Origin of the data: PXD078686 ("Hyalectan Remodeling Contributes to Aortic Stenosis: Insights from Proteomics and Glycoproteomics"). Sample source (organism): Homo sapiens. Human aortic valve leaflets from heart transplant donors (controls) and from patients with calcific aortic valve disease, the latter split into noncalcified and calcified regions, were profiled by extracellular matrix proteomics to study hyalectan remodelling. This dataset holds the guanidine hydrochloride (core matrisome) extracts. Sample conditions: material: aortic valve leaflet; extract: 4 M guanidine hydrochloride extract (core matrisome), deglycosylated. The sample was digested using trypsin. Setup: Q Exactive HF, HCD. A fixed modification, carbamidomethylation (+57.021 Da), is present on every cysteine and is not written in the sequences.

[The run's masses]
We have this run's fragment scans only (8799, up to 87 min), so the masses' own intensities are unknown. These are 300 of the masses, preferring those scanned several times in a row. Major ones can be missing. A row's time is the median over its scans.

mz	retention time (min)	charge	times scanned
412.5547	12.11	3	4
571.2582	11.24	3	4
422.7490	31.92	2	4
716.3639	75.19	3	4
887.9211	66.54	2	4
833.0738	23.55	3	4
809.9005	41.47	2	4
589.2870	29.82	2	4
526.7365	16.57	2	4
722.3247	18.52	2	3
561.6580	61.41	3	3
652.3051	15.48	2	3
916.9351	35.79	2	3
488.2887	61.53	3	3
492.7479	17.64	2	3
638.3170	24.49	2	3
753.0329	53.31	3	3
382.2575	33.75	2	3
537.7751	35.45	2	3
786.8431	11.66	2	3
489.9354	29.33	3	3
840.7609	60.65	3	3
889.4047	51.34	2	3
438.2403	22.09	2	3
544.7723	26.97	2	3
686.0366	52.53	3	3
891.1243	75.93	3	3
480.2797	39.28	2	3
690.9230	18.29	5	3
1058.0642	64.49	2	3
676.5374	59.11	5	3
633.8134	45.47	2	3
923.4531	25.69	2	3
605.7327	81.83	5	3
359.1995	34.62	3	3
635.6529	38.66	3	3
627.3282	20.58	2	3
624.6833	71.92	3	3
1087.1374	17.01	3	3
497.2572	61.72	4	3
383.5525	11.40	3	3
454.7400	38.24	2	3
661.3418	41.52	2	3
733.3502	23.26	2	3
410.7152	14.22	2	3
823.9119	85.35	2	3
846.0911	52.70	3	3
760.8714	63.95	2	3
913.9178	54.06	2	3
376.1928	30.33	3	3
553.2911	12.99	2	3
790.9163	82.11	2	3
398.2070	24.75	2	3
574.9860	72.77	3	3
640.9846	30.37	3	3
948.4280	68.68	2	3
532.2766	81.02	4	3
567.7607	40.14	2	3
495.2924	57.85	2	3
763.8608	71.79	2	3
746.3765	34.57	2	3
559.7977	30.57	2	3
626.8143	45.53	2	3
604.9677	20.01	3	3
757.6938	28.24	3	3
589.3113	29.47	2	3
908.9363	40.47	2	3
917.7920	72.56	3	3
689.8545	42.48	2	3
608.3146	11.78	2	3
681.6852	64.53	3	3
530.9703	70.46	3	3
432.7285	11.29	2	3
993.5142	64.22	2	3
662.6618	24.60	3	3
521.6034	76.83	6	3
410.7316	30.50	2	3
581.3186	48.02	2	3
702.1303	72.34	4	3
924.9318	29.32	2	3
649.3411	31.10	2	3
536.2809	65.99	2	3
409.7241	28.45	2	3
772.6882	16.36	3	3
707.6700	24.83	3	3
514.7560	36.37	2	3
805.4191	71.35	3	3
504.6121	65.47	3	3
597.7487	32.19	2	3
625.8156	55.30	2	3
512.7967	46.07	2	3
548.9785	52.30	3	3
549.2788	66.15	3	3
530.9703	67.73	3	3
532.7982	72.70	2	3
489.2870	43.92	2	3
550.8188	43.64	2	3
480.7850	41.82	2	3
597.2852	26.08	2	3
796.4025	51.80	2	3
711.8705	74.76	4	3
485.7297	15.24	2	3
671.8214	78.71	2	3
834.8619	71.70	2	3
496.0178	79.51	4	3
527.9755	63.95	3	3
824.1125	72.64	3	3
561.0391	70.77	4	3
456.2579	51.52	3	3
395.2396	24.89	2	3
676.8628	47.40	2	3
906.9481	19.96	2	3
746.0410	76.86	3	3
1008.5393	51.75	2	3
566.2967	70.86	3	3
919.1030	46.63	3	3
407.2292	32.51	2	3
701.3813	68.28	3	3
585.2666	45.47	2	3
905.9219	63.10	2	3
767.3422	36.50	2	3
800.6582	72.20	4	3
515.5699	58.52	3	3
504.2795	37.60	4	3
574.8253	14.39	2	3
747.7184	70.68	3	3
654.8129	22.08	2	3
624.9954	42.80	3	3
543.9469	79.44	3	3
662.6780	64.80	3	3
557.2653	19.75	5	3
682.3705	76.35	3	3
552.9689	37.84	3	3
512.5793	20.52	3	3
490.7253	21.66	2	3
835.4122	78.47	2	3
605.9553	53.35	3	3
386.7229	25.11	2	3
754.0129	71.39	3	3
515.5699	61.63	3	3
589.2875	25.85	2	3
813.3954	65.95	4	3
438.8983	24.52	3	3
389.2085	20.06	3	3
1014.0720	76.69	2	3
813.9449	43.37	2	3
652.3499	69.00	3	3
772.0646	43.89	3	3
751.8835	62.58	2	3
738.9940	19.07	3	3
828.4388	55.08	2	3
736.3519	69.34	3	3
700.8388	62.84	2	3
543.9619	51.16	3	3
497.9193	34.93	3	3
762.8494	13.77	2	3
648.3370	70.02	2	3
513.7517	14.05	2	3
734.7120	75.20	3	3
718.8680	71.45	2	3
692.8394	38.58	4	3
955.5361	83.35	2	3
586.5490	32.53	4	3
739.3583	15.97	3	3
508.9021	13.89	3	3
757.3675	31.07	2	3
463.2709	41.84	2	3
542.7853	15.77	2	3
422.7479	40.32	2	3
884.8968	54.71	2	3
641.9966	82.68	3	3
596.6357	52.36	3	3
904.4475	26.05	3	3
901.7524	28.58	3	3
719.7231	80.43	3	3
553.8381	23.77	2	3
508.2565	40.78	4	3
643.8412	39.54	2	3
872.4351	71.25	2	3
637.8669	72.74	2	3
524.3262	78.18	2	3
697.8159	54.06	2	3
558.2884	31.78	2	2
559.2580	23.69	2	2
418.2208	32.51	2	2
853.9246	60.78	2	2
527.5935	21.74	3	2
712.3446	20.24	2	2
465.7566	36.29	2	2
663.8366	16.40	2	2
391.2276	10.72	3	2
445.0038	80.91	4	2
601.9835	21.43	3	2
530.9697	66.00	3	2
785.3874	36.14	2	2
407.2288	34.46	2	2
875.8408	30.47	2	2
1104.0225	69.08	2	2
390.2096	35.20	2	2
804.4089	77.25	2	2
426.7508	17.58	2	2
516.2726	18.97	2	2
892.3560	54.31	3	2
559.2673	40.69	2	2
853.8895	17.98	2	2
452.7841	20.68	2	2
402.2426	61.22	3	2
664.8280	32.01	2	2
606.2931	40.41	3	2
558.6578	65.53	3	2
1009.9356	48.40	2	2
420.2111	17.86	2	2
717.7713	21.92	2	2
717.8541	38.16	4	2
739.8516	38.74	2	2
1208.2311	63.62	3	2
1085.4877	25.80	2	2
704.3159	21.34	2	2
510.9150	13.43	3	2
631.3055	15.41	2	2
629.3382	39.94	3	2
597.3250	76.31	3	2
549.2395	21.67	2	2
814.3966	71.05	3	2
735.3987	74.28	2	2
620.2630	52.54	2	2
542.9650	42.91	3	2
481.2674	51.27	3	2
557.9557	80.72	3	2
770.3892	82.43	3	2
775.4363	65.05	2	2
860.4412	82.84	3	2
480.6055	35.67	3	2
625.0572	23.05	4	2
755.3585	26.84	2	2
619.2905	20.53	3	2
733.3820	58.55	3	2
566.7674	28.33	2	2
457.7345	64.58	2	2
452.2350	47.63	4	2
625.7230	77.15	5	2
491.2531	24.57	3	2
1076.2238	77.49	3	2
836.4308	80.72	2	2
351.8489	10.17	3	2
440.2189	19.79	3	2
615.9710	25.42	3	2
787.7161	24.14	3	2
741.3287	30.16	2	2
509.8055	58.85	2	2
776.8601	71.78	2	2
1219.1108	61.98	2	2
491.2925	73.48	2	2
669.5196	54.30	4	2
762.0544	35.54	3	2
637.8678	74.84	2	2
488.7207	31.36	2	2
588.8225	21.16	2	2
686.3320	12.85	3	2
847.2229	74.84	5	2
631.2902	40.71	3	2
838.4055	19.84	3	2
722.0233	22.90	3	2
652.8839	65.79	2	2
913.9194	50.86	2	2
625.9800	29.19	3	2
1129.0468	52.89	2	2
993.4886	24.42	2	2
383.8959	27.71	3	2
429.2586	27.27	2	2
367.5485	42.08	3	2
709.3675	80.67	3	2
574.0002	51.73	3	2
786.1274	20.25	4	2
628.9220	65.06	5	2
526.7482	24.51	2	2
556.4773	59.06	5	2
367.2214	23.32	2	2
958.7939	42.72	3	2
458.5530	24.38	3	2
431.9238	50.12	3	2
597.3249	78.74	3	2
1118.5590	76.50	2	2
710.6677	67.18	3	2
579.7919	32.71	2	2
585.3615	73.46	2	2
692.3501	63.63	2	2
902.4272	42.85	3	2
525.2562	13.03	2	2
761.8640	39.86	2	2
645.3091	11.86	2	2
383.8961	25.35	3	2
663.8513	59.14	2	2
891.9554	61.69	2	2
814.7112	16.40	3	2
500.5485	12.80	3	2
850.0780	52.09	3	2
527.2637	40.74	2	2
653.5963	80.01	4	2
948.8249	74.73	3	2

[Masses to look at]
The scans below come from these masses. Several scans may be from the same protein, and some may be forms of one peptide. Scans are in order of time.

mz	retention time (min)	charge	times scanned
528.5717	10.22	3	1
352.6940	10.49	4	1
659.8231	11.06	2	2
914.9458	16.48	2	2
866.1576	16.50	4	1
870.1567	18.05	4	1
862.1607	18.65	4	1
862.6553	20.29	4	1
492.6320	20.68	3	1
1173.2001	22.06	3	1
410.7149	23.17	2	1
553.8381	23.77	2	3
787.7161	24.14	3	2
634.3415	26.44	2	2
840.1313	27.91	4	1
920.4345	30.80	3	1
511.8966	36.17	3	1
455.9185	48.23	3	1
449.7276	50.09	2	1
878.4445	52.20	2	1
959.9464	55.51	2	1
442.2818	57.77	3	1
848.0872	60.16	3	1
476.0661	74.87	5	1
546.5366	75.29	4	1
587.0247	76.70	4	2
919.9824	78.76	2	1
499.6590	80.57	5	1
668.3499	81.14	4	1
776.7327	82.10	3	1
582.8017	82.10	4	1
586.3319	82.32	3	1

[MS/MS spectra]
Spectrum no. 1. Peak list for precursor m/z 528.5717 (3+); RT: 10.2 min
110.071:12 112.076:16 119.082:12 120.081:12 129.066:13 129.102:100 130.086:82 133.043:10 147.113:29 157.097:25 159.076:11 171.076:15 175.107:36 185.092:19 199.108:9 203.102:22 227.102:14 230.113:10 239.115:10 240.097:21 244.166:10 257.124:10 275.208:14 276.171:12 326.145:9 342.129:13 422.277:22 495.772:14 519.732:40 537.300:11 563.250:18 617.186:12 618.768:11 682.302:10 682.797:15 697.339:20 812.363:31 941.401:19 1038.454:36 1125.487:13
Annotation: imm(F) 120.081 | y1-H2O 129.102 | y1-NH3 130.086 | imm(C(cam)) 133.043 | y1 147.113 | a2 175.107 | b2-H2O 185.092 | int. PE-CO 199.108 | b2 203.102 | int. PE 227.102 | int. TQ 230.113 | int. QQ 257.124 | y2 275.208 | int. FK 276.171 | int. PED 342.129 | y3 422.277 | y8++ 519.732 | y4 537.300 | y9++ 563.250 | int. PEDCD 617.186 | y10-NH3++ 618.768 | y11-H2O++ 682.302 | y11-NH3++ 682.797 | y5 697.339 | y6 812.363 | y7 941.401 | y8 1038.454 | y9 1125.487
Plausible peptides:
1. TTQQSPEDCDFKK (0.99)

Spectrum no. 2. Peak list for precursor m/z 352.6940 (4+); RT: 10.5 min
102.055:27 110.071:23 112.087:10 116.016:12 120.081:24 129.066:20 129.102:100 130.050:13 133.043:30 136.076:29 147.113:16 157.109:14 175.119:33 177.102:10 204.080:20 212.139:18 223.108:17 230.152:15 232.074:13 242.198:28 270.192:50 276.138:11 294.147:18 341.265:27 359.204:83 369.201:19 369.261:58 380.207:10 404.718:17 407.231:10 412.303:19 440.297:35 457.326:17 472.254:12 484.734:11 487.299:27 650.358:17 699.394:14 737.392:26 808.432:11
Annotation: imm(R-NH3) 112.087 | imm(C(cam)) 133.043 | imm(Y) 136.076 | y1-H2O 157.109 | y1 175.119 | int. AC-CO 204.080 | b4-NH3++ 212.139 | int. AC 232.074 | a2 242.198 | b2 270.192 | a3 341.265 | y3 359.204 | y6++ 369.201 | b3 369.261 | y7++ 404.718 | a4 412.303 | b4 440.297 | y8++ 484.734 | y4 487.299 | y5 650.358 | y6 737.392 | y7 808.432
Plausible peptides:
1. RIVACASYKPSR (0.99)

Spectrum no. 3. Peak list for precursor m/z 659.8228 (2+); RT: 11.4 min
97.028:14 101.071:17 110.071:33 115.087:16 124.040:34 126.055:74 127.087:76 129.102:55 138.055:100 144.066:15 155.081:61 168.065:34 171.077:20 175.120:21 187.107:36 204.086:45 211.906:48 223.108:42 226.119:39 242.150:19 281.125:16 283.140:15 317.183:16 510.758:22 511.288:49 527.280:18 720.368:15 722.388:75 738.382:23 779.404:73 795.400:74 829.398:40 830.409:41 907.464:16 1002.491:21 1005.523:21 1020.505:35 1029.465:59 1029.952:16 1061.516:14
Annotation: imm(Q) 101.071 | a2 127.087 | y1-H2O 129.102 | b2 155.081 | y2-H2O 242.150 | b4-H2O 281.125 | int. GPQ 283.140 | y3 317.183 | y11++ 510.758 | y5 511.288 | y8 738.382 | y9 795.400 | y11 1020.505
Plausible peptides:
1. GPSGPQGP[Oxidation]GGPPGP[Oxidation]K (0.20)
2. GPSGP[Oxidation]QGPGGPPGP[Oxidation]K (0.20)
3. GPSGPQGP[Oxidation]GGPP[Oxidation]GPK (0.15)
4. GPSGP[Oxidation]QGPGGPP[Oxidation]GPK (0.10)
The peaks do not settle the modification site.

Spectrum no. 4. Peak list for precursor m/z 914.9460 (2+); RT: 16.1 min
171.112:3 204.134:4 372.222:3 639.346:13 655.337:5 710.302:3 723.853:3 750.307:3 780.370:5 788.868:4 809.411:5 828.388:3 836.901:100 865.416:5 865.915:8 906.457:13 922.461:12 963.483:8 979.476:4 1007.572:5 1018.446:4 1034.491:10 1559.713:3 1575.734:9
Annotation: y2 204.134 | y4 372.222 | y7 639.346 | y17++ 723.853 | y18++ 780.370 | y9 809.411 | y19-NH3++ 828.388 | y19++ 836.901 | y20++ 865.416 | y20++ 13C 865.915 | y10 906.457 | y11 963.483
Plausible peptides:
1. VGP[Oxidation]P[Oxidation]GPSGNAGPP[Oxidation]GPP[Oxidation]GPAGK (0.20)
2. VGPP[Oxidation]GP[Oxidation]SGNAGPP[Oxidation]GPP[Oxidation]GPAGK (0.05)
3. VGPP[Oxidation]GPSGNAGP[Oxidation]P[Oxidation]GPP[Oxidation]GPAGK (0.05)
The peaks do not settle the modification site.

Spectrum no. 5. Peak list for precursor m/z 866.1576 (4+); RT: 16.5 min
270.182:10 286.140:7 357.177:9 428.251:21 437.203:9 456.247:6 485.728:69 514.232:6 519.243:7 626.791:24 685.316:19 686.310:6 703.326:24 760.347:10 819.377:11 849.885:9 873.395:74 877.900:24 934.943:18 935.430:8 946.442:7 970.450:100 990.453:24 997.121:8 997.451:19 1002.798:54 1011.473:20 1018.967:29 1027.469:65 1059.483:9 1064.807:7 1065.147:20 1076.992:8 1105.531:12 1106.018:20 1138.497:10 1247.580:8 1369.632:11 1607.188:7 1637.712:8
Annotation: b3 270.182 | int. VGE 286.140 | a5 428.251 | y9++ 437.203 | b5 456.247 | y10++ 485.728 | y11++ 514.232 | y5 519.243 | y13++ 626.791 | y7-H2O 685.316 | y7-NH3 686.310 | y7 703.326 | y8 760.347 | y18++ 819.377 | y9 873.395 | y10 970.450 | y33+++ 1002.798 | y11 1027.469 | y35+++ 1064.807 | y35+++ 13C 1065.147 | b24++ 1076.992 | b25++ 1105.531 | y12-NH3 1138.497 | y18 1637.712
Plausible peptides:
1. GLVGEP[Oxidation]GPAGSKGESGNKGEP[Oxidation]GSAGPQGPP[Oxidation]GPSGEEGK (0.30)

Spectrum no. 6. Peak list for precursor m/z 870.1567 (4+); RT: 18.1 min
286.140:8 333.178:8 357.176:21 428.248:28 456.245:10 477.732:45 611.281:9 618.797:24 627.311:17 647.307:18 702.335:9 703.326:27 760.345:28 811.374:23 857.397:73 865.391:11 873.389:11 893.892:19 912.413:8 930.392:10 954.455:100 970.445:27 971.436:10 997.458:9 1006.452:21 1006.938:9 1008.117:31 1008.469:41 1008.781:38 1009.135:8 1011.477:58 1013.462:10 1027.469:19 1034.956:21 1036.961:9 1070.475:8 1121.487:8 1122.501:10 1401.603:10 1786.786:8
Annotation: none made
Plausible peptides: not identified

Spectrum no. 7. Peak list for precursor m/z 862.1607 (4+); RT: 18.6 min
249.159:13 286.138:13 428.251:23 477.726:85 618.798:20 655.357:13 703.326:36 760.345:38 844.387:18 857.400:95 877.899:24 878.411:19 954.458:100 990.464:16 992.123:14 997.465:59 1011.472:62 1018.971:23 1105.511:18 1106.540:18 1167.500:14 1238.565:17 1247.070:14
Annotation: int. VGE 286.138 | y10++ 477.726 | y13++ 618.798 | y7 703.326 | y8 760.345 | y9 857.400 | y10 954.458 | y33+++ 997.465 | y11 1011.472 | b25++ 1105.511 | b13-NH3 1106.540
Plausible peptides:
1. GLVGEP[Oxidation]GPAGSKGESGNKGEP[Oxidation]GSAGPQGPPGPSGEEGK (0.35)

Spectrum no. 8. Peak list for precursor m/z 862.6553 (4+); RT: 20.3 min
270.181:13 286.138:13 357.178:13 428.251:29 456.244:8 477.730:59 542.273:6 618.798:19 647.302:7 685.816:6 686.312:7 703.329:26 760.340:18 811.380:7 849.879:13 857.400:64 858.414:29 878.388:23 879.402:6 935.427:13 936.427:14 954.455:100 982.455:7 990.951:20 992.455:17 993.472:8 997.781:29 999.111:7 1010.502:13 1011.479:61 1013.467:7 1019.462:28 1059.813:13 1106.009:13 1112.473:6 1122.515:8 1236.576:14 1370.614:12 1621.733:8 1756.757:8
Annotation: none made
Plausible peptides: none found

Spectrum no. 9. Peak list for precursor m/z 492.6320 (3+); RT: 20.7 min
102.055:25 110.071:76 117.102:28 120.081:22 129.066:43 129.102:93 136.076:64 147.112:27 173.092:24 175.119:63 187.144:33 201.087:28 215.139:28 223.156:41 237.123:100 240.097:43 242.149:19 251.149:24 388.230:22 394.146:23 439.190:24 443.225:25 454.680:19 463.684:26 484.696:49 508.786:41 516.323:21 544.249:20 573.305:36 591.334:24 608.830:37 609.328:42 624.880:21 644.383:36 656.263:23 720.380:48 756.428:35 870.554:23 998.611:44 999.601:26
Annotation: imm(H) 110.071 | y1 175.119 | y3 388.230 | y4 516.323 | y10++ 624.880 | y5 644.383 | y7 870.554 | y8 998.611
Plausible peptides:
1. VQHIQLLQKNVR (0.99)

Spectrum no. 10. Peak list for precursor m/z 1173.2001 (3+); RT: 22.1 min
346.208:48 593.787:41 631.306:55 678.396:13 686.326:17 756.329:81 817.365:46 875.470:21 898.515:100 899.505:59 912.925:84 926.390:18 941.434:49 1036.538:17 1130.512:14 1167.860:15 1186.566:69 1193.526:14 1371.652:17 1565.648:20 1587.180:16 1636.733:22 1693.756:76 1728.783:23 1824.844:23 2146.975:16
Annotation: y4 346.208 | y13++ 593.787 | y7 631.306 | y15++ 686.326 | b8 756.329 | y9 817.365 | y20++ 912.925 | b10 926.390 | y21++ 941.434 | y37+++ 1130.512 | y13 1186.566 | b13 1193.526 | y15 1371.652 | b18 1636.733 | b19 1693.756 | y20 1824.844 | b24 2146.975
Plausible peptides:
1. GAP[Oxidation]GDRGEP[Oxidation]GPP[Oxidation]GPAGFAGPP[Oxidation]GADGQP[Oxidation]GAKGEP[Oxidation]GDAGAK (0.35)

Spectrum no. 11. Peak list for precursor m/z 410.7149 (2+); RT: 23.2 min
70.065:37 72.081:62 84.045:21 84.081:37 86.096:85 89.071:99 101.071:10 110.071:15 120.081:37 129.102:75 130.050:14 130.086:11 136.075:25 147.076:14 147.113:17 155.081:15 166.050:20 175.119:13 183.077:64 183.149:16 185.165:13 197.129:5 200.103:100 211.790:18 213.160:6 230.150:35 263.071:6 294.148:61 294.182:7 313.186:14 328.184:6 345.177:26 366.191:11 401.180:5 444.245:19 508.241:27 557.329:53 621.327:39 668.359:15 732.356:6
Annotation: imm(V) 72.081 | imm(Q-NH3) 84.045 | imm(K-NH3) 84.081 | imm(L/I) 86.096 | imm(Q) 101.071 | y1-H2O 129.102 | y1-NH3 130.086 | y1 147.113 | b2-NH3 183.077 | int. LV-CO 185.165 | b2 200.103 | int. LV 213.160 | y2-CH4SO 230.150 | int. DM[Oxidation] 263.071 | y2 294.148 | b3 313.186 | int. LVD 328.184 | y3-CH4SO 345.177 | y6-H2O++ 366.191 | y4-CH4SO 444.245 | y4 508.241 | y5-CH4SO 557.329 | y5 621.327 | y6-NH3 732.356
Plausible peptides:
1. AQLVDM[Oxidation]K (0.99)

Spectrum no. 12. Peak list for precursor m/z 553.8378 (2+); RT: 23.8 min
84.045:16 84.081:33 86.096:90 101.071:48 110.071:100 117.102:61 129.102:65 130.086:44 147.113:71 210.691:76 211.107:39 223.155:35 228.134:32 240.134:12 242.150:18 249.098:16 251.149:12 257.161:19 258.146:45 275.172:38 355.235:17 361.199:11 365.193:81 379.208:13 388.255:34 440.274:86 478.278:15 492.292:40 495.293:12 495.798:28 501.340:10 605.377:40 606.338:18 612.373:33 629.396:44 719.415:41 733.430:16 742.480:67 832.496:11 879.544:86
Relative to scan 9, this peptide measures about 369.21 Da lighter. Moved by the same mass, divided by the ion's charge: scan 9's y4 to 147.113 (y1 here), y5 to 275.172 (y2 here), y7 to 501.340 (y4 here), y8 to 629.396 (y5 here), y10++ to 440.274 (y7++ here).
Annotation: imm(Q-NH3) 84.045 | imm(K-NH3) 84.081 | imm(L/I) 86.096 | imm(Q) 101.071 | imm(H) 110.071 | y1-H2O 129.102 | y1-NH3 130.086 | y1 147.113 | b2-NH3 211.107 | int. HI-CO 223.155 | b2 228.134 | int. IQ 242.150 | int. HI 251.149 | y2-H2O 257.161 | y2-NH3 258.146 | y2 275.172 | int. IQL 355.235 | b3 365.193 | int. QHI 379.208 | y3 388.255 | y7++ 440.274 | b4 478.278 | int. HIQL 492.292 | y4 501.340 | b5 606.338 | y5-NH3 612.373 | y5 629.396 | b6 719.415 | y6 742.480 | y7 879.544
Plausible peptides:
1. VQHIQLLQK (0.99)

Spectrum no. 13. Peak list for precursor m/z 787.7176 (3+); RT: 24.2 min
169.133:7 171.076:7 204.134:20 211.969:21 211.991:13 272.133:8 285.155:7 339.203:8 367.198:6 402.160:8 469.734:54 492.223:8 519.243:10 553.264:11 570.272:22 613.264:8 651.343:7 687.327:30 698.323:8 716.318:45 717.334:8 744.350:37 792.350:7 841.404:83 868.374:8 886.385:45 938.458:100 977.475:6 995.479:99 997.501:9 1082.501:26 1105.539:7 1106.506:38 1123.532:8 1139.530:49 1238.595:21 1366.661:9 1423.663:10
Annotation: int. P[Oxidation]G 171.076 | y2 204.134 | int. GVQ 285.155 | int. P[Oxidation]GPV 367.198 | b5 402.160 | y10++ 469.734 | b11++ 492.223 | y5 519.243 | y12-H2O++ 553.264 | b13++ 570.272 | y7 687.327 | b8 716.318 | y8 744.350 | y9 841.404 | b10-H2O 868.374 | b10 886.385 | y10 938.458 | y11-H2O 977.475 | y11 995.479 | b12 1082.501 | y12-H2O 1105.539 | y12-NH3 1106.506 | y12 1123.532 | b13 1139.530 | b14 1238.595 | b15 1366.661 | b16 1423.663
Plausible peptides:
1. GDTGAKGEP[Oxidation]GPVGVQGPPGPAGEEGK (0.75)

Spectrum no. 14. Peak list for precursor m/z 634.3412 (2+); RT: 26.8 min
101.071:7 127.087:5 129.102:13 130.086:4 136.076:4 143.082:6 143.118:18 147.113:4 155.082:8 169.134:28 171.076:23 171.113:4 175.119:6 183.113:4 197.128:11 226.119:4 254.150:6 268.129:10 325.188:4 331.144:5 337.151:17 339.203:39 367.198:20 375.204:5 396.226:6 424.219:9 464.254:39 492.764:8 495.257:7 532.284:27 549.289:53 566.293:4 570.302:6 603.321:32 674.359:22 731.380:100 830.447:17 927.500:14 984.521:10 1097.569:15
Annotation: a1 101.071 | y1 175.119 | b3 339.203 | y5 603.321 | y6 674.359
Plausible peptides:
1. QLPPSAATVNNR (0.85)

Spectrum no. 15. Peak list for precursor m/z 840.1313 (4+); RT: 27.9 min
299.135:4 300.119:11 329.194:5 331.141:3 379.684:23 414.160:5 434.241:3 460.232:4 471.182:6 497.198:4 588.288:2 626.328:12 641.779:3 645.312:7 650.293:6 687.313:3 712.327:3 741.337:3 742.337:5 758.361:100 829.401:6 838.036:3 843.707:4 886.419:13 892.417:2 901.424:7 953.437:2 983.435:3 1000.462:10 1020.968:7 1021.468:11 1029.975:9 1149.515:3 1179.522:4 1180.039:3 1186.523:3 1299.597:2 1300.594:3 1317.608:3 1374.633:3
Annotation: none made
Plausible peptides: unassigned

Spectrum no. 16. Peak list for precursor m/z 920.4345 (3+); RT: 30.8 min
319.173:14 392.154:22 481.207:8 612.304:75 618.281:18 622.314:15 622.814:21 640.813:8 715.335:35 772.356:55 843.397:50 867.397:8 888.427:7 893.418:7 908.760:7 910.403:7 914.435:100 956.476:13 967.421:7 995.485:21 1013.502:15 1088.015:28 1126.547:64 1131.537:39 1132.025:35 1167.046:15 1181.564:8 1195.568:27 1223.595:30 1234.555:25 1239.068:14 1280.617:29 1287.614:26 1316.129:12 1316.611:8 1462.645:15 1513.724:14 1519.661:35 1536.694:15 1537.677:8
Annotation: y3 319.173 | b6-NH3 481.207 | y13++ 612.304 | y6 618.281 | y14++ 640.813 | y7 715.335 | y8 772.356 | y9 843.397 | y19++ 888.427 | b20-H2O++ 893.418 | b10-NH3 910.403 | precursor-H2O+++ 914.435 | y10 956.476 | b11-NH3 967.421 | y11-H2O 995.485 | y11 1013.502 | y23++ 1088.015 | y12 1126.547 | y24++ 1131.537 | y25++ 1167.046 | y26++ 1195.568 | y13 1223.595 | b14-NH3 1234.555 | y27++ 1239.068 | y14 1280.617 | y28++ 1287.614 | y29++ 1316.129 | b16-NH3 1462.645 | b17-NH3 1519.661 | b17 1536.694
Plausible peptides:
1. QGPSGASGERGPP[Oxidation]GPMGPP[Oxidation]GLAGPP[Oxidation]GESGR (0.65)

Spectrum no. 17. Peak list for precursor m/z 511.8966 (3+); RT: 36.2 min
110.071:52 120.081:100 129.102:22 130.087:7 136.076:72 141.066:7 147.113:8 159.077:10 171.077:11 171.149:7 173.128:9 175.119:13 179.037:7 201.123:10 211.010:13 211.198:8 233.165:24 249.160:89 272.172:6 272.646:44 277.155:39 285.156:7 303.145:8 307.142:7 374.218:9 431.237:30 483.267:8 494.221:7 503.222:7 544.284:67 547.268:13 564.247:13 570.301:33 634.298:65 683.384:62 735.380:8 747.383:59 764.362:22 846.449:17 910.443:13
Annotation: imm(F) 120.081 | y1 175.119 | y6++ 272.646 | y4 374.218 | y5 431.237 | y6 544.284
Plausible peptides:
1. GDGGPP[Oxidation]GMTGFP[Oxidation]GAAGR (0.30)
2. GDGGPPGM[Oxidation]TGFP[Oxidation]GAAGR (0.05)
The peaks do not settle the modification site.

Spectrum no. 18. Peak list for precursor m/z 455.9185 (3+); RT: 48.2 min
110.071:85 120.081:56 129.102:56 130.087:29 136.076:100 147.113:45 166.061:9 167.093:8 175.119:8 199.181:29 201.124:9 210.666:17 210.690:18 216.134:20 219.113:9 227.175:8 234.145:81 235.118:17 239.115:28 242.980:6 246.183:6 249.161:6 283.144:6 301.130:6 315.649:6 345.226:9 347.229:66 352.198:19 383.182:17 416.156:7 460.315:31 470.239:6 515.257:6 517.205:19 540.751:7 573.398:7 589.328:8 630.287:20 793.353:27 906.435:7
Annotation: imm(H) 110.071 | y1-H2O 129.102 | y1-NH3 130.087 | imm(Y) 136.076 | y1 147.113 | int. LI-CO 199.181 | int. LS 201.124 | y2-H2O 216.134 | int. LI 227.175 | y2 234.145 | int. TH 239.115 | int. HY 301.130 | b5++ 315.649 | y3 347.229 | b3 352.198 | int. HYN[Deamidated] 416.156 | y4 460.315 | b4 515.257 | int. THYN[Deamidated] 517.205 | y5 573.398 | b5 630.287 | b6 793.353 | b7 906.435
Plausible peptides:
1. ITHYN[Deamidated]YLILSK (0.98)

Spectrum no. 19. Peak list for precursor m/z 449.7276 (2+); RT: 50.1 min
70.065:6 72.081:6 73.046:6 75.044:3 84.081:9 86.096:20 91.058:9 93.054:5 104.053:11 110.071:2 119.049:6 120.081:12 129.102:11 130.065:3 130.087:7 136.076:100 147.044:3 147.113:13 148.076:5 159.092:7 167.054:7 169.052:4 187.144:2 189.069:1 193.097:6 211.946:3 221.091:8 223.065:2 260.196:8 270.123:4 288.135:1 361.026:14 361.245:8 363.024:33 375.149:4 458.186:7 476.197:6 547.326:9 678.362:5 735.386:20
Annotation: imm(K-NH3) 84.081 | imm(L/I) 86.096 | imm(M) 104.053 | y1-H2O 129.102 | y1-NH3 130.087 | imm(Y) 136.076 | y1 147.113 | imm(W) 159.092 | int. GM 189.069 | a2 193.097 | b2 221.091 | y2 260.196 | int. WT-H2O 270.123 | int. WT 288.135 | y3 361.245 | int. GMW 375.149 | int. GMWT 476.197 | y4 547.326 | y5 678.362 | y6 735.386
Plausible peptides:
1. YGMWTIK (0.99)

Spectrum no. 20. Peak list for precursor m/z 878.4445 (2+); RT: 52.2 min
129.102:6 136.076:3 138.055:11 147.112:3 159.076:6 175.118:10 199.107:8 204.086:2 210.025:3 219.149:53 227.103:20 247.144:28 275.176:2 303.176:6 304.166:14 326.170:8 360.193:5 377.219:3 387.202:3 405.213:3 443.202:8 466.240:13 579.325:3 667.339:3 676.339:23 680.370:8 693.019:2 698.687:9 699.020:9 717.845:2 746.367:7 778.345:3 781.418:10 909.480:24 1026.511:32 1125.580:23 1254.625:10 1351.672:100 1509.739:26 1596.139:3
Annotation: imm(Y) 136.076 | y1 175.118 | y3-H2O 387.202 | y3 405.213 | b11-H2O++ 667.339 | b11++ 676.339 | b10 1254.625 | b11 1351.672
Plausible peptides:
1. [Acetyl]-MSLKPFTYPFPETR (0.25)
2. KGFIRLDMSEFQER (0.20)
The evidence is split between these peptides.

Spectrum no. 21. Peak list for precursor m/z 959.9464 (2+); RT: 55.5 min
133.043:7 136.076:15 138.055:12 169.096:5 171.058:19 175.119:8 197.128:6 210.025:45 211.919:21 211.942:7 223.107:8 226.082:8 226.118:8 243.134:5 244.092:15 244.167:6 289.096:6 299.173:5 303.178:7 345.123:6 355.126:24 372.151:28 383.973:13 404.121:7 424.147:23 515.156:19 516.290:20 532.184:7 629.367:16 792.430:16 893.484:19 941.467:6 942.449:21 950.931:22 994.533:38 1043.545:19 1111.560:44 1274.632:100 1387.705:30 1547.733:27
Annotation: imm(C(cam)) 133.043 | imm(Y) 136.076 | y1 175.119 | b2-H2O 226.082 | b2 244.092 | y2 303.178 | b3-NH3 355.126 | b3 372.151 | int. DQC 404.121 | b4-NH3 515.156 | y4 516.290 | b4 532.184 | y5 629.367 | y6 792.430 | y7 893.484 | y8 994.533
Plausible peptides:
1. QDQCIYN[Deamidated]TTYLNVQR picked at isotope +2 (0.90)

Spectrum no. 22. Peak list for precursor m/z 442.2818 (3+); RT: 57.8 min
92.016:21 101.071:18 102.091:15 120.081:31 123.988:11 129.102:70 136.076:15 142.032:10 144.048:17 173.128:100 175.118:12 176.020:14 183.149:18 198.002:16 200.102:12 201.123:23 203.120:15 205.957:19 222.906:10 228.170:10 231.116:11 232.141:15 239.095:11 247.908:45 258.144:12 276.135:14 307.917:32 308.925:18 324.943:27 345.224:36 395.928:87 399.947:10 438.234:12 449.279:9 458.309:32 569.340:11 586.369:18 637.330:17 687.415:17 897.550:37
Annotation: imm(Q) 101.071 | a2 173.128 | y1 175.118 | b2 201.123 | y2 232.141 | y3 345.224 | y8++ 449.279 | y4 458.309 | y5-NH3 569.340 | y5 586.369 | y6 687.415 | y8 897.550
Plausible peptides:
1. SLVKPITQLLGR (0.99)

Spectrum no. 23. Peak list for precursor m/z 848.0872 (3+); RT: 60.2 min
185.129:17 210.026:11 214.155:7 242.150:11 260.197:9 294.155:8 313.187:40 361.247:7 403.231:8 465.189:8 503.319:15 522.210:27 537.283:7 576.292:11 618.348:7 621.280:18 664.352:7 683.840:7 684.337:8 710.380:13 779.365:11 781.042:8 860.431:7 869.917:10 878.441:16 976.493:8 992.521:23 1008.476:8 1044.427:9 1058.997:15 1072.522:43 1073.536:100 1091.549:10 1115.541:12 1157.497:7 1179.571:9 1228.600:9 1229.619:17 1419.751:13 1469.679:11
Annotation: b2 185.129 | y2 260.197 | b3 313.187 | y3 361.247 | y5 503.319 | y10++ 537.283 | y6 618.348 | y16++ 869.917 | y18++ 1008.476 | y19++ 1058.997 | y20++ 1115.541 | y21++ 1179.571 | b13 1469.679
Plausible peptides:
1. AIQLTYNPDESSKPNMIDAATLK + a sodium ion in place of a proton (+21.982 Da) (site open) (0.40)

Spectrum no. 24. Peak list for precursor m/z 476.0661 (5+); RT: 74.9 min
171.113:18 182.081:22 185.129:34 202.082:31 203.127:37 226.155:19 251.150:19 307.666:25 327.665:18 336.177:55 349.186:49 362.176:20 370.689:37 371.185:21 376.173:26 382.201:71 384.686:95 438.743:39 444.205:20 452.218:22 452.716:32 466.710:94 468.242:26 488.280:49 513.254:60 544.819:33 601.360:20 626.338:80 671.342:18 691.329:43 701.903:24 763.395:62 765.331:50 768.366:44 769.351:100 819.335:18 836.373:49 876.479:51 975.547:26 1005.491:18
Annotation: b2 171.113 | y6++ 382.201 | y7++ 438.743 | y8++ 488.280 | y4 513.254 | y9++ 544.819 | y10++ 601.360 | y5 626.338 | y12++ 701.903 | y6 763.395 | y7 876.479 | y8 975.547
Plausible peptides:
1. GLPKN[Deamidated]SFNISNLLVLHLSHNR picked at isotope +2 (0.45)
2. GLPKNSFN[Deamidated]ISNLLVLHLSHNR picked at isotope +2 (0.35)

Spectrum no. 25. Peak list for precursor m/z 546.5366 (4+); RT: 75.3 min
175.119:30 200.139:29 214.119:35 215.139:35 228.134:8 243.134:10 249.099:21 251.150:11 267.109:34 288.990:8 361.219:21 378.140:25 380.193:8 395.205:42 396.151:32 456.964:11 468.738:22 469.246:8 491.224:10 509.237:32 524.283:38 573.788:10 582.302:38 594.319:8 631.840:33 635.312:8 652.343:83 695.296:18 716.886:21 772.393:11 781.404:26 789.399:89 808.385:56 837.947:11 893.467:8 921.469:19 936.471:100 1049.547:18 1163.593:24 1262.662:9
Annotation: y1 175.119 | int. NI-CO 200.139 | int. VN 214.119 | a2 215.139 | int. NI 228.134 | b2 243.134 | int. EH-H2O 249.099 | int. HL 251.150 | int. EH 267.109 | y3 361.219 | int. EEH-H2O 378.140 | int. EHL 380.193 | y6++ 395.205 | int. EEH 396.151 | y7++ 468.738 | b4-H2O 491.224 | b4 509.237 | y4 524.283 | y9-NH3++ 573.788 | y9++ 582.302 | y10++ 631.840 | y5-NH3 635.312 | y5 652.343 | y12++ 716.886 | y13++ 781.404 | y6 789.399 | b7 808.385 | y14++ 837.947 | a8 893.467 | b8 921.469 | y7 936.471 | y8 1049.547 | y9 1163.593 | y10 1262.662
Plausible peptides:
1. LEEHLEGIVNIFHQYSVR (0.99)

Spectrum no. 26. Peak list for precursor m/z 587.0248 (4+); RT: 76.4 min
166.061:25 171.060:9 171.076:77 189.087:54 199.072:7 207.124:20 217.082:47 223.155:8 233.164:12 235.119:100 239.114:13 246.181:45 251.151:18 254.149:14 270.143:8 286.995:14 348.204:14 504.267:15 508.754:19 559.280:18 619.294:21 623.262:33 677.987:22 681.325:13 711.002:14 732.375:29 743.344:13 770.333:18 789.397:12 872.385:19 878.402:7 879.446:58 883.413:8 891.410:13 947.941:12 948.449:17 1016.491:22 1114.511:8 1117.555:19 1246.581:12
Annotation: a2 189.087 | b2-H2O 199.072 | int. PH-CO 207.124 | b2 217.082 | int. HL-CO 223.155 | int. PH 235.119 | int. TH 239.114 | y2 246.181 | int. HL 251.151 | int. PHL 348.204 | y4 504.267 | y8++ 508.754 | y9++ 559.280 | y5 619.294 | int. PHLCD 623.262 | y16+++ 677.987 | y6 732.375 | int. PHLCDF 770.333 | y7 879.446 | y14++ 891.410 | y15++ 947.941 | y15++ 13C 948.449 | y8 1016.491 | y9 1117.555 | y10 1246.581
Plausible peptides:
1. TDPHLCDFLETHFLDEEVK (0.99)

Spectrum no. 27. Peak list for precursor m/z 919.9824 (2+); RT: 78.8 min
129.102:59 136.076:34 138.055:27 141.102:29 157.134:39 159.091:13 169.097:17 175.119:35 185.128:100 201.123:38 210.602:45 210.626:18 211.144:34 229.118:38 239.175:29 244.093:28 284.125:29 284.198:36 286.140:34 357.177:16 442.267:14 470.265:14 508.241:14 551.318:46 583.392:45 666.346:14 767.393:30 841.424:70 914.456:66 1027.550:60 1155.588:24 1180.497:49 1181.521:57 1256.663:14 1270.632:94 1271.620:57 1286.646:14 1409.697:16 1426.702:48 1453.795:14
Annotation: y1-H2O 129.102 | imm(Y) 136.076 | a2 157.134 | b2 185.128 | int. VE-CO 201.123 | int. VE 229.118 | int. DQ 244.093 | b3 284.198 | int. VEG 286.140 | int. DQL 357.177 | a5 442.267 | b5 470.265 | y4 551.318 | y5 666.346 | y6 767.393 | y7 914.456 | y8 1027.550 | y9 1155.588 | y10 1270.632 | b12-NH3 1271.620 | y12-NH3 1409.697 | y12 1426.702
Plausible peptides:
1. ALVEGVDQLFTDYQIK (0.99)

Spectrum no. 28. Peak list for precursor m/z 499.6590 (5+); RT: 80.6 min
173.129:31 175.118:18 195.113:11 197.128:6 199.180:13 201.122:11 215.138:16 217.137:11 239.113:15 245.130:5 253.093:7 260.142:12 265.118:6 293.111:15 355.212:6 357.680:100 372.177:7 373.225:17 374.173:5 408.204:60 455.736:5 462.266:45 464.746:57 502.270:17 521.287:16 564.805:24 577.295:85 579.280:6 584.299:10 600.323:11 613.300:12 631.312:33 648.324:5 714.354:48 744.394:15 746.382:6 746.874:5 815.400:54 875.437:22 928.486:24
Annotation: int. SI-CO 173.129 | y1 175.118 | int. LT-H2O 197.128 | int. SI 201.122 | int. LT 215.138 | int. ML-CO 217.137 | int. TH 239.113 | int. ML 245.130 | int. HD 253.093 | b2 260.142 | int. YE-CO 265.118 | int. YE 293.111 | b3-H2O 355.212 | y6++ 357.680 | int. LEE 372.177 | b3 373.225 | int. MLE 374.173 | y7++ 408.204 | y8-H2O++ 455.736 | y4 462.266 | y8++ 464.746 | b4 502.270 | y9++ 521.287 | y10++ 564.805 | y5 577.295 | y15+++ 584.299 | y11++ 600.323 | b5-H2O 613.300 | b5 631.312 | b10++ 648.324 | y6 714.354 | b6 744.394 | y13++ 746.382 | y7 815.400 | b7 875.437 | y8 928.486
Plausible peptides:
1. KMLEEIMKYEASILTHDSSIR (0.99)

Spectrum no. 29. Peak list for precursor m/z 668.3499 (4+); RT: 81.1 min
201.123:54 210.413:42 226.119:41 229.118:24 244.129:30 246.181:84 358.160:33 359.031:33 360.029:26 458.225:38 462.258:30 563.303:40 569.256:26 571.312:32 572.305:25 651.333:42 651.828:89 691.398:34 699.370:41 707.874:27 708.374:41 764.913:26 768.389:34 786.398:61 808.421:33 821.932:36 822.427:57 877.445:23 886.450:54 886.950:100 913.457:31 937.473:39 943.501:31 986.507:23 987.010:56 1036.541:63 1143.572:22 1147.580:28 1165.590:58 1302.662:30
Annotation: y2 246.181 | int. LED 358.160 | b4 458.225 | y4 462.258 | y5 563.303 | b5 571.312 | y6 691.398 | b6 699.370 | b7-H2O 768.389 | b7 786.398 | b20++ 1147.580
Plausible peptides:
1. VDKDLQSLEDILHQVEN[Deamidated]KTSEVK picked at isotope +2 (0.65)
2. VDKDLQSLEDILHQ[Deamidated]VENKTSEVK picked at isotope +2 (0.15)
3. VDKDLQSLEDILHQVENKTSEVK picked at isotope +3 (0.10)
Either deamidation, or the instrument picked a heavier isotope.

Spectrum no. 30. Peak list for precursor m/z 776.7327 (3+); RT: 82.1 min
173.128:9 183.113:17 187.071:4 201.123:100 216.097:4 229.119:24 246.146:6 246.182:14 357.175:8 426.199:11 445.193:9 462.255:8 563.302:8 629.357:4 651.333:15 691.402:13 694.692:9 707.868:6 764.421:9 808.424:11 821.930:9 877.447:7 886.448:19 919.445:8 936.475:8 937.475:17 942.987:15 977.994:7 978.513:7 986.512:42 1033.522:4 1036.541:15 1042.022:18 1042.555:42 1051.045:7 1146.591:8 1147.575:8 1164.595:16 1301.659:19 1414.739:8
Annotation: a2 201.123 | b2 229.119 | y2 246.182 | b3 357.175 | b4-H2O 426.199 | int. SLED 445.193 | y4 462.255 | y5 563.302 | y6 691.402 | b10-H2O 1146.591 | b10-NH3 1147.575 | b10 1164.595
Plausible peptides:
1. DLQSLEDILHQVEN[Deamidated]KTSEVK picked at isotope +2 (0.75)
2. DLQSLEDILHQ[Deamidated]VENKTSEVK picked at isotope +2 (0.10)

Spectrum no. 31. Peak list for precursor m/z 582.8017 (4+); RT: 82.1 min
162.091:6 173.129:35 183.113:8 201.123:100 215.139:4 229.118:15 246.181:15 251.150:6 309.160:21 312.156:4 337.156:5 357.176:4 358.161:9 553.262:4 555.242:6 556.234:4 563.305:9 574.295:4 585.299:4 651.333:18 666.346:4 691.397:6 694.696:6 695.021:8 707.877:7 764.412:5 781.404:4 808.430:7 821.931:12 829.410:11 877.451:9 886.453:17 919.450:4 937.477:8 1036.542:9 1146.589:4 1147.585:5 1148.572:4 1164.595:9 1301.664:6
Annotation: a2 201.123 | b2 229.118 | y2 246.181 | int. LH 251.150 | b3 357.176 | int. LED 358.161 | y5 563.305 | y6 691.397 | b10-H2O 1146.589 | b10-H2O 13C 1147.585 | b10 1164.595
Plausible peptides:
1. DLQSLEDILHQVEN[Deamidated]KTSEVK picked at isotope +2 (0.50)
2. DLQSLEDILHQ[Deamidated]VENKTSEVK picked at isotope +2 (0.10)
3. DLQ[Deamidated]SLEDILHQVENKTSEVK picked at isotope +2 (0.10)
4. DLQSLEDILHQVENKTSEVK picked at isotope +3 (0.05)
Either deamidation, or the instrument picked a heavier isotope.

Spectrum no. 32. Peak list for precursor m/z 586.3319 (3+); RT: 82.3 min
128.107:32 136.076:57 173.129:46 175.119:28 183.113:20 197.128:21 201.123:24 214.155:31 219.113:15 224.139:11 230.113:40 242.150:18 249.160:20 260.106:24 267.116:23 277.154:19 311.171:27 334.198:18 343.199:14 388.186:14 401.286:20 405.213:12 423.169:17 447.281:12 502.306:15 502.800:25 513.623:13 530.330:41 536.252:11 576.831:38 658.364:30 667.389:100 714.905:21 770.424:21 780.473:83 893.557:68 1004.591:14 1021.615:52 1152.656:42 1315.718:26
Annotation: imm(Y) 136.076 | a2 173.129 | y1 175.119 | b2-H2O 183.113 | b2 201.123 | int. QL-CO 214.155 | int. TQ 230.113 | int. QL 242.150 | int. LY-CO 249.160 | int. MQ 260.106 | int. LY 277.154 | b3-H2O 311.171 | y5++ 334.198 | int. TQL 343.199 | y3 401.286 | int. QLY 405.213 | int. YMQ 423.169 | y7++ 447.281 | y8-H2O++ 502.306 | y8-NH3++ 502.800 | y4 530.330 | int. QLYM 536.252 | y9++ 576.831 | y10++ 658.364 | y5 667.389 | y11++ 714.905 | y12-NH3++ 770.424 | y6 780.473 | y7 893.557 | y8-NH3 1004.591 | y8 1021.615 | y9 1152.656 | y10 1315.718
Plausible peptides:
1. VTQLYMQLLHEIIR (0.99)

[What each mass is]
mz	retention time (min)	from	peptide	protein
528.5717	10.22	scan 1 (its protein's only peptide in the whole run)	TTQQSPEDCDFKK	CAMP (rests on one peptide)
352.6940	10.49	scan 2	RIVACASYKPSR	C5
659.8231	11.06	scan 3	GPSGPQGP[Oxidation]GGPPGP[Oxidation]K (only a guess)	COL1A1, if the peptide is right
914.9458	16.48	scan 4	VGP[Oxidation]P[Oxidation]GPSGNAGPP[Oxidation]GPP[Oxidation]GPAGK (only a guess)	COL1A1, if the peptide is right
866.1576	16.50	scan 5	GLVGEP[Oxidation]GPAGSKGESGNKGEP[Oxidation]GSAGPQGPP[Oxidation]GPSGEEGK (only a guess)	COL1A2, if the peptide is right
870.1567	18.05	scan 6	unassigned	-
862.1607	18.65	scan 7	GLVGEP[Oxidation]GPAGSKGESGNKGEP[Oxidation]GSAGPQGPPGPSGEEGK (only a guess)	COL1A2, if the peptide is right
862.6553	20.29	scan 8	unassigned	-
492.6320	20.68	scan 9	VQHIQLLQKNVR	FGA
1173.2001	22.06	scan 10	GAP[Oxidation]GDRGEP[Oxidation]GPP[Oxidation]GPAGFAGPP[Oxidation]GADGQP[Oxidation]GAKGEP[Oxidation]GDAGAK (only a guess)	COL1A1, if the peptide is right
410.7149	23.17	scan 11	AQLVDM[Oxidation]K	FGA
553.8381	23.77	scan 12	VQHIQLLQK	FGA
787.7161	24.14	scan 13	GDTGAKGEP[Oxidation]GPVGVQGPPGPAGEEGK (uncertain)	COL1A1, if the peptide is right
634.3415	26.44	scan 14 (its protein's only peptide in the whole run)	QLPPSAATVNNR	SPATA20 (rests on one peptide)
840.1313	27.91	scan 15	unassigned	-
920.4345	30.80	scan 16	QGPSGASGERGPP[Oxidation]GPMGPP[Oxidation]GLAGPP[Oxidation]GESGR (uncertain)	COL1A1, if the peptide is right
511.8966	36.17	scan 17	GDGGPP[Oxidation]GMTGFP[Oxidation]GAAGR (only a guess)	COL1A2, if the peptide is right
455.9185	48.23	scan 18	ITHYN[Deamidated]YLILSK	C5
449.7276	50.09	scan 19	YGMWTIK	C5
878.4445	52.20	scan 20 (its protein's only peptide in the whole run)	[Acetyl]-MSLKPFTYPFPETR (only a guess)	MAJIN, if the peptide is right (rests on one peptide)
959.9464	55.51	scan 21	QDQCIYN[Deamidated]TTYLNVQR picked at isotope +2	ORM1
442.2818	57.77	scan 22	SLVKPITQLLGR	ITGAM
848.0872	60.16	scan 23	AIQLTYNPDESSKPNMIDAATLK + a sodium ion in place of a proton (+21.982 Da) (site open) (only a guess)	FGG, if the peptide is right
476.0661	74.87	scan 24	GLPKN[Deamidated]SFNISNLLVLHLSHNR picked at isotope +2 (only a guess)	PRELP, if the peptide is right
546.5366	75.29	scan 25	LEEHLEGIVNIFHQYSVR	S100A12
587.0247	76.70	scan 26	TDPHLCDFLETHFLDEEVK	FTL
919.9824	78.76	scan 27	ALVEGVDQLFTDYQIK	C5
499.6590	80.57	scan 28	KMLEEIMKYEASILTHDSSIR	FGG
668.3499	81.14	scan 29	VDKDLQSLEDILHQVEN[Deamidated]KTSEVK picked at isotope +2 (uncertain)	FGG
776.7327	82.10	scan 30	DLQSLEDILHQVEN[Deamidated]KTSEVK picked at isotope +2 (uncertain)	FGG
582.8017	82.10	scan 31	DLQSLEDILHQVEN[Deamidated]KTSEVK picked at isotope +2 (uncertain)	FGG
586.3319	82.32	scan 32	VTQLYMQLLHEIIR	ANGPTL2 (or a close relative)

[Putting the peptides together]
- Scans 2, 18, 19 and 27: 4 peptides of Complement C5 (C5, P01031). These scans cover residues 196-202, 496-506, 1401-1412 and 1441-1456 of its 1676 residues.
- Scans 9, 11 and 12: 3 peptides of Fibrinogen alpha chain (FGA, P02671). These scans cover residues 149-167 of its 866 residues.
- Scans 28, 29, 30 and 31: 3 peptides of Fibrinogen gamma chain (FGG, P02679). These scans cover residues 62-84 and 114-134 of its 453 residues. Scan 23 may belong here too.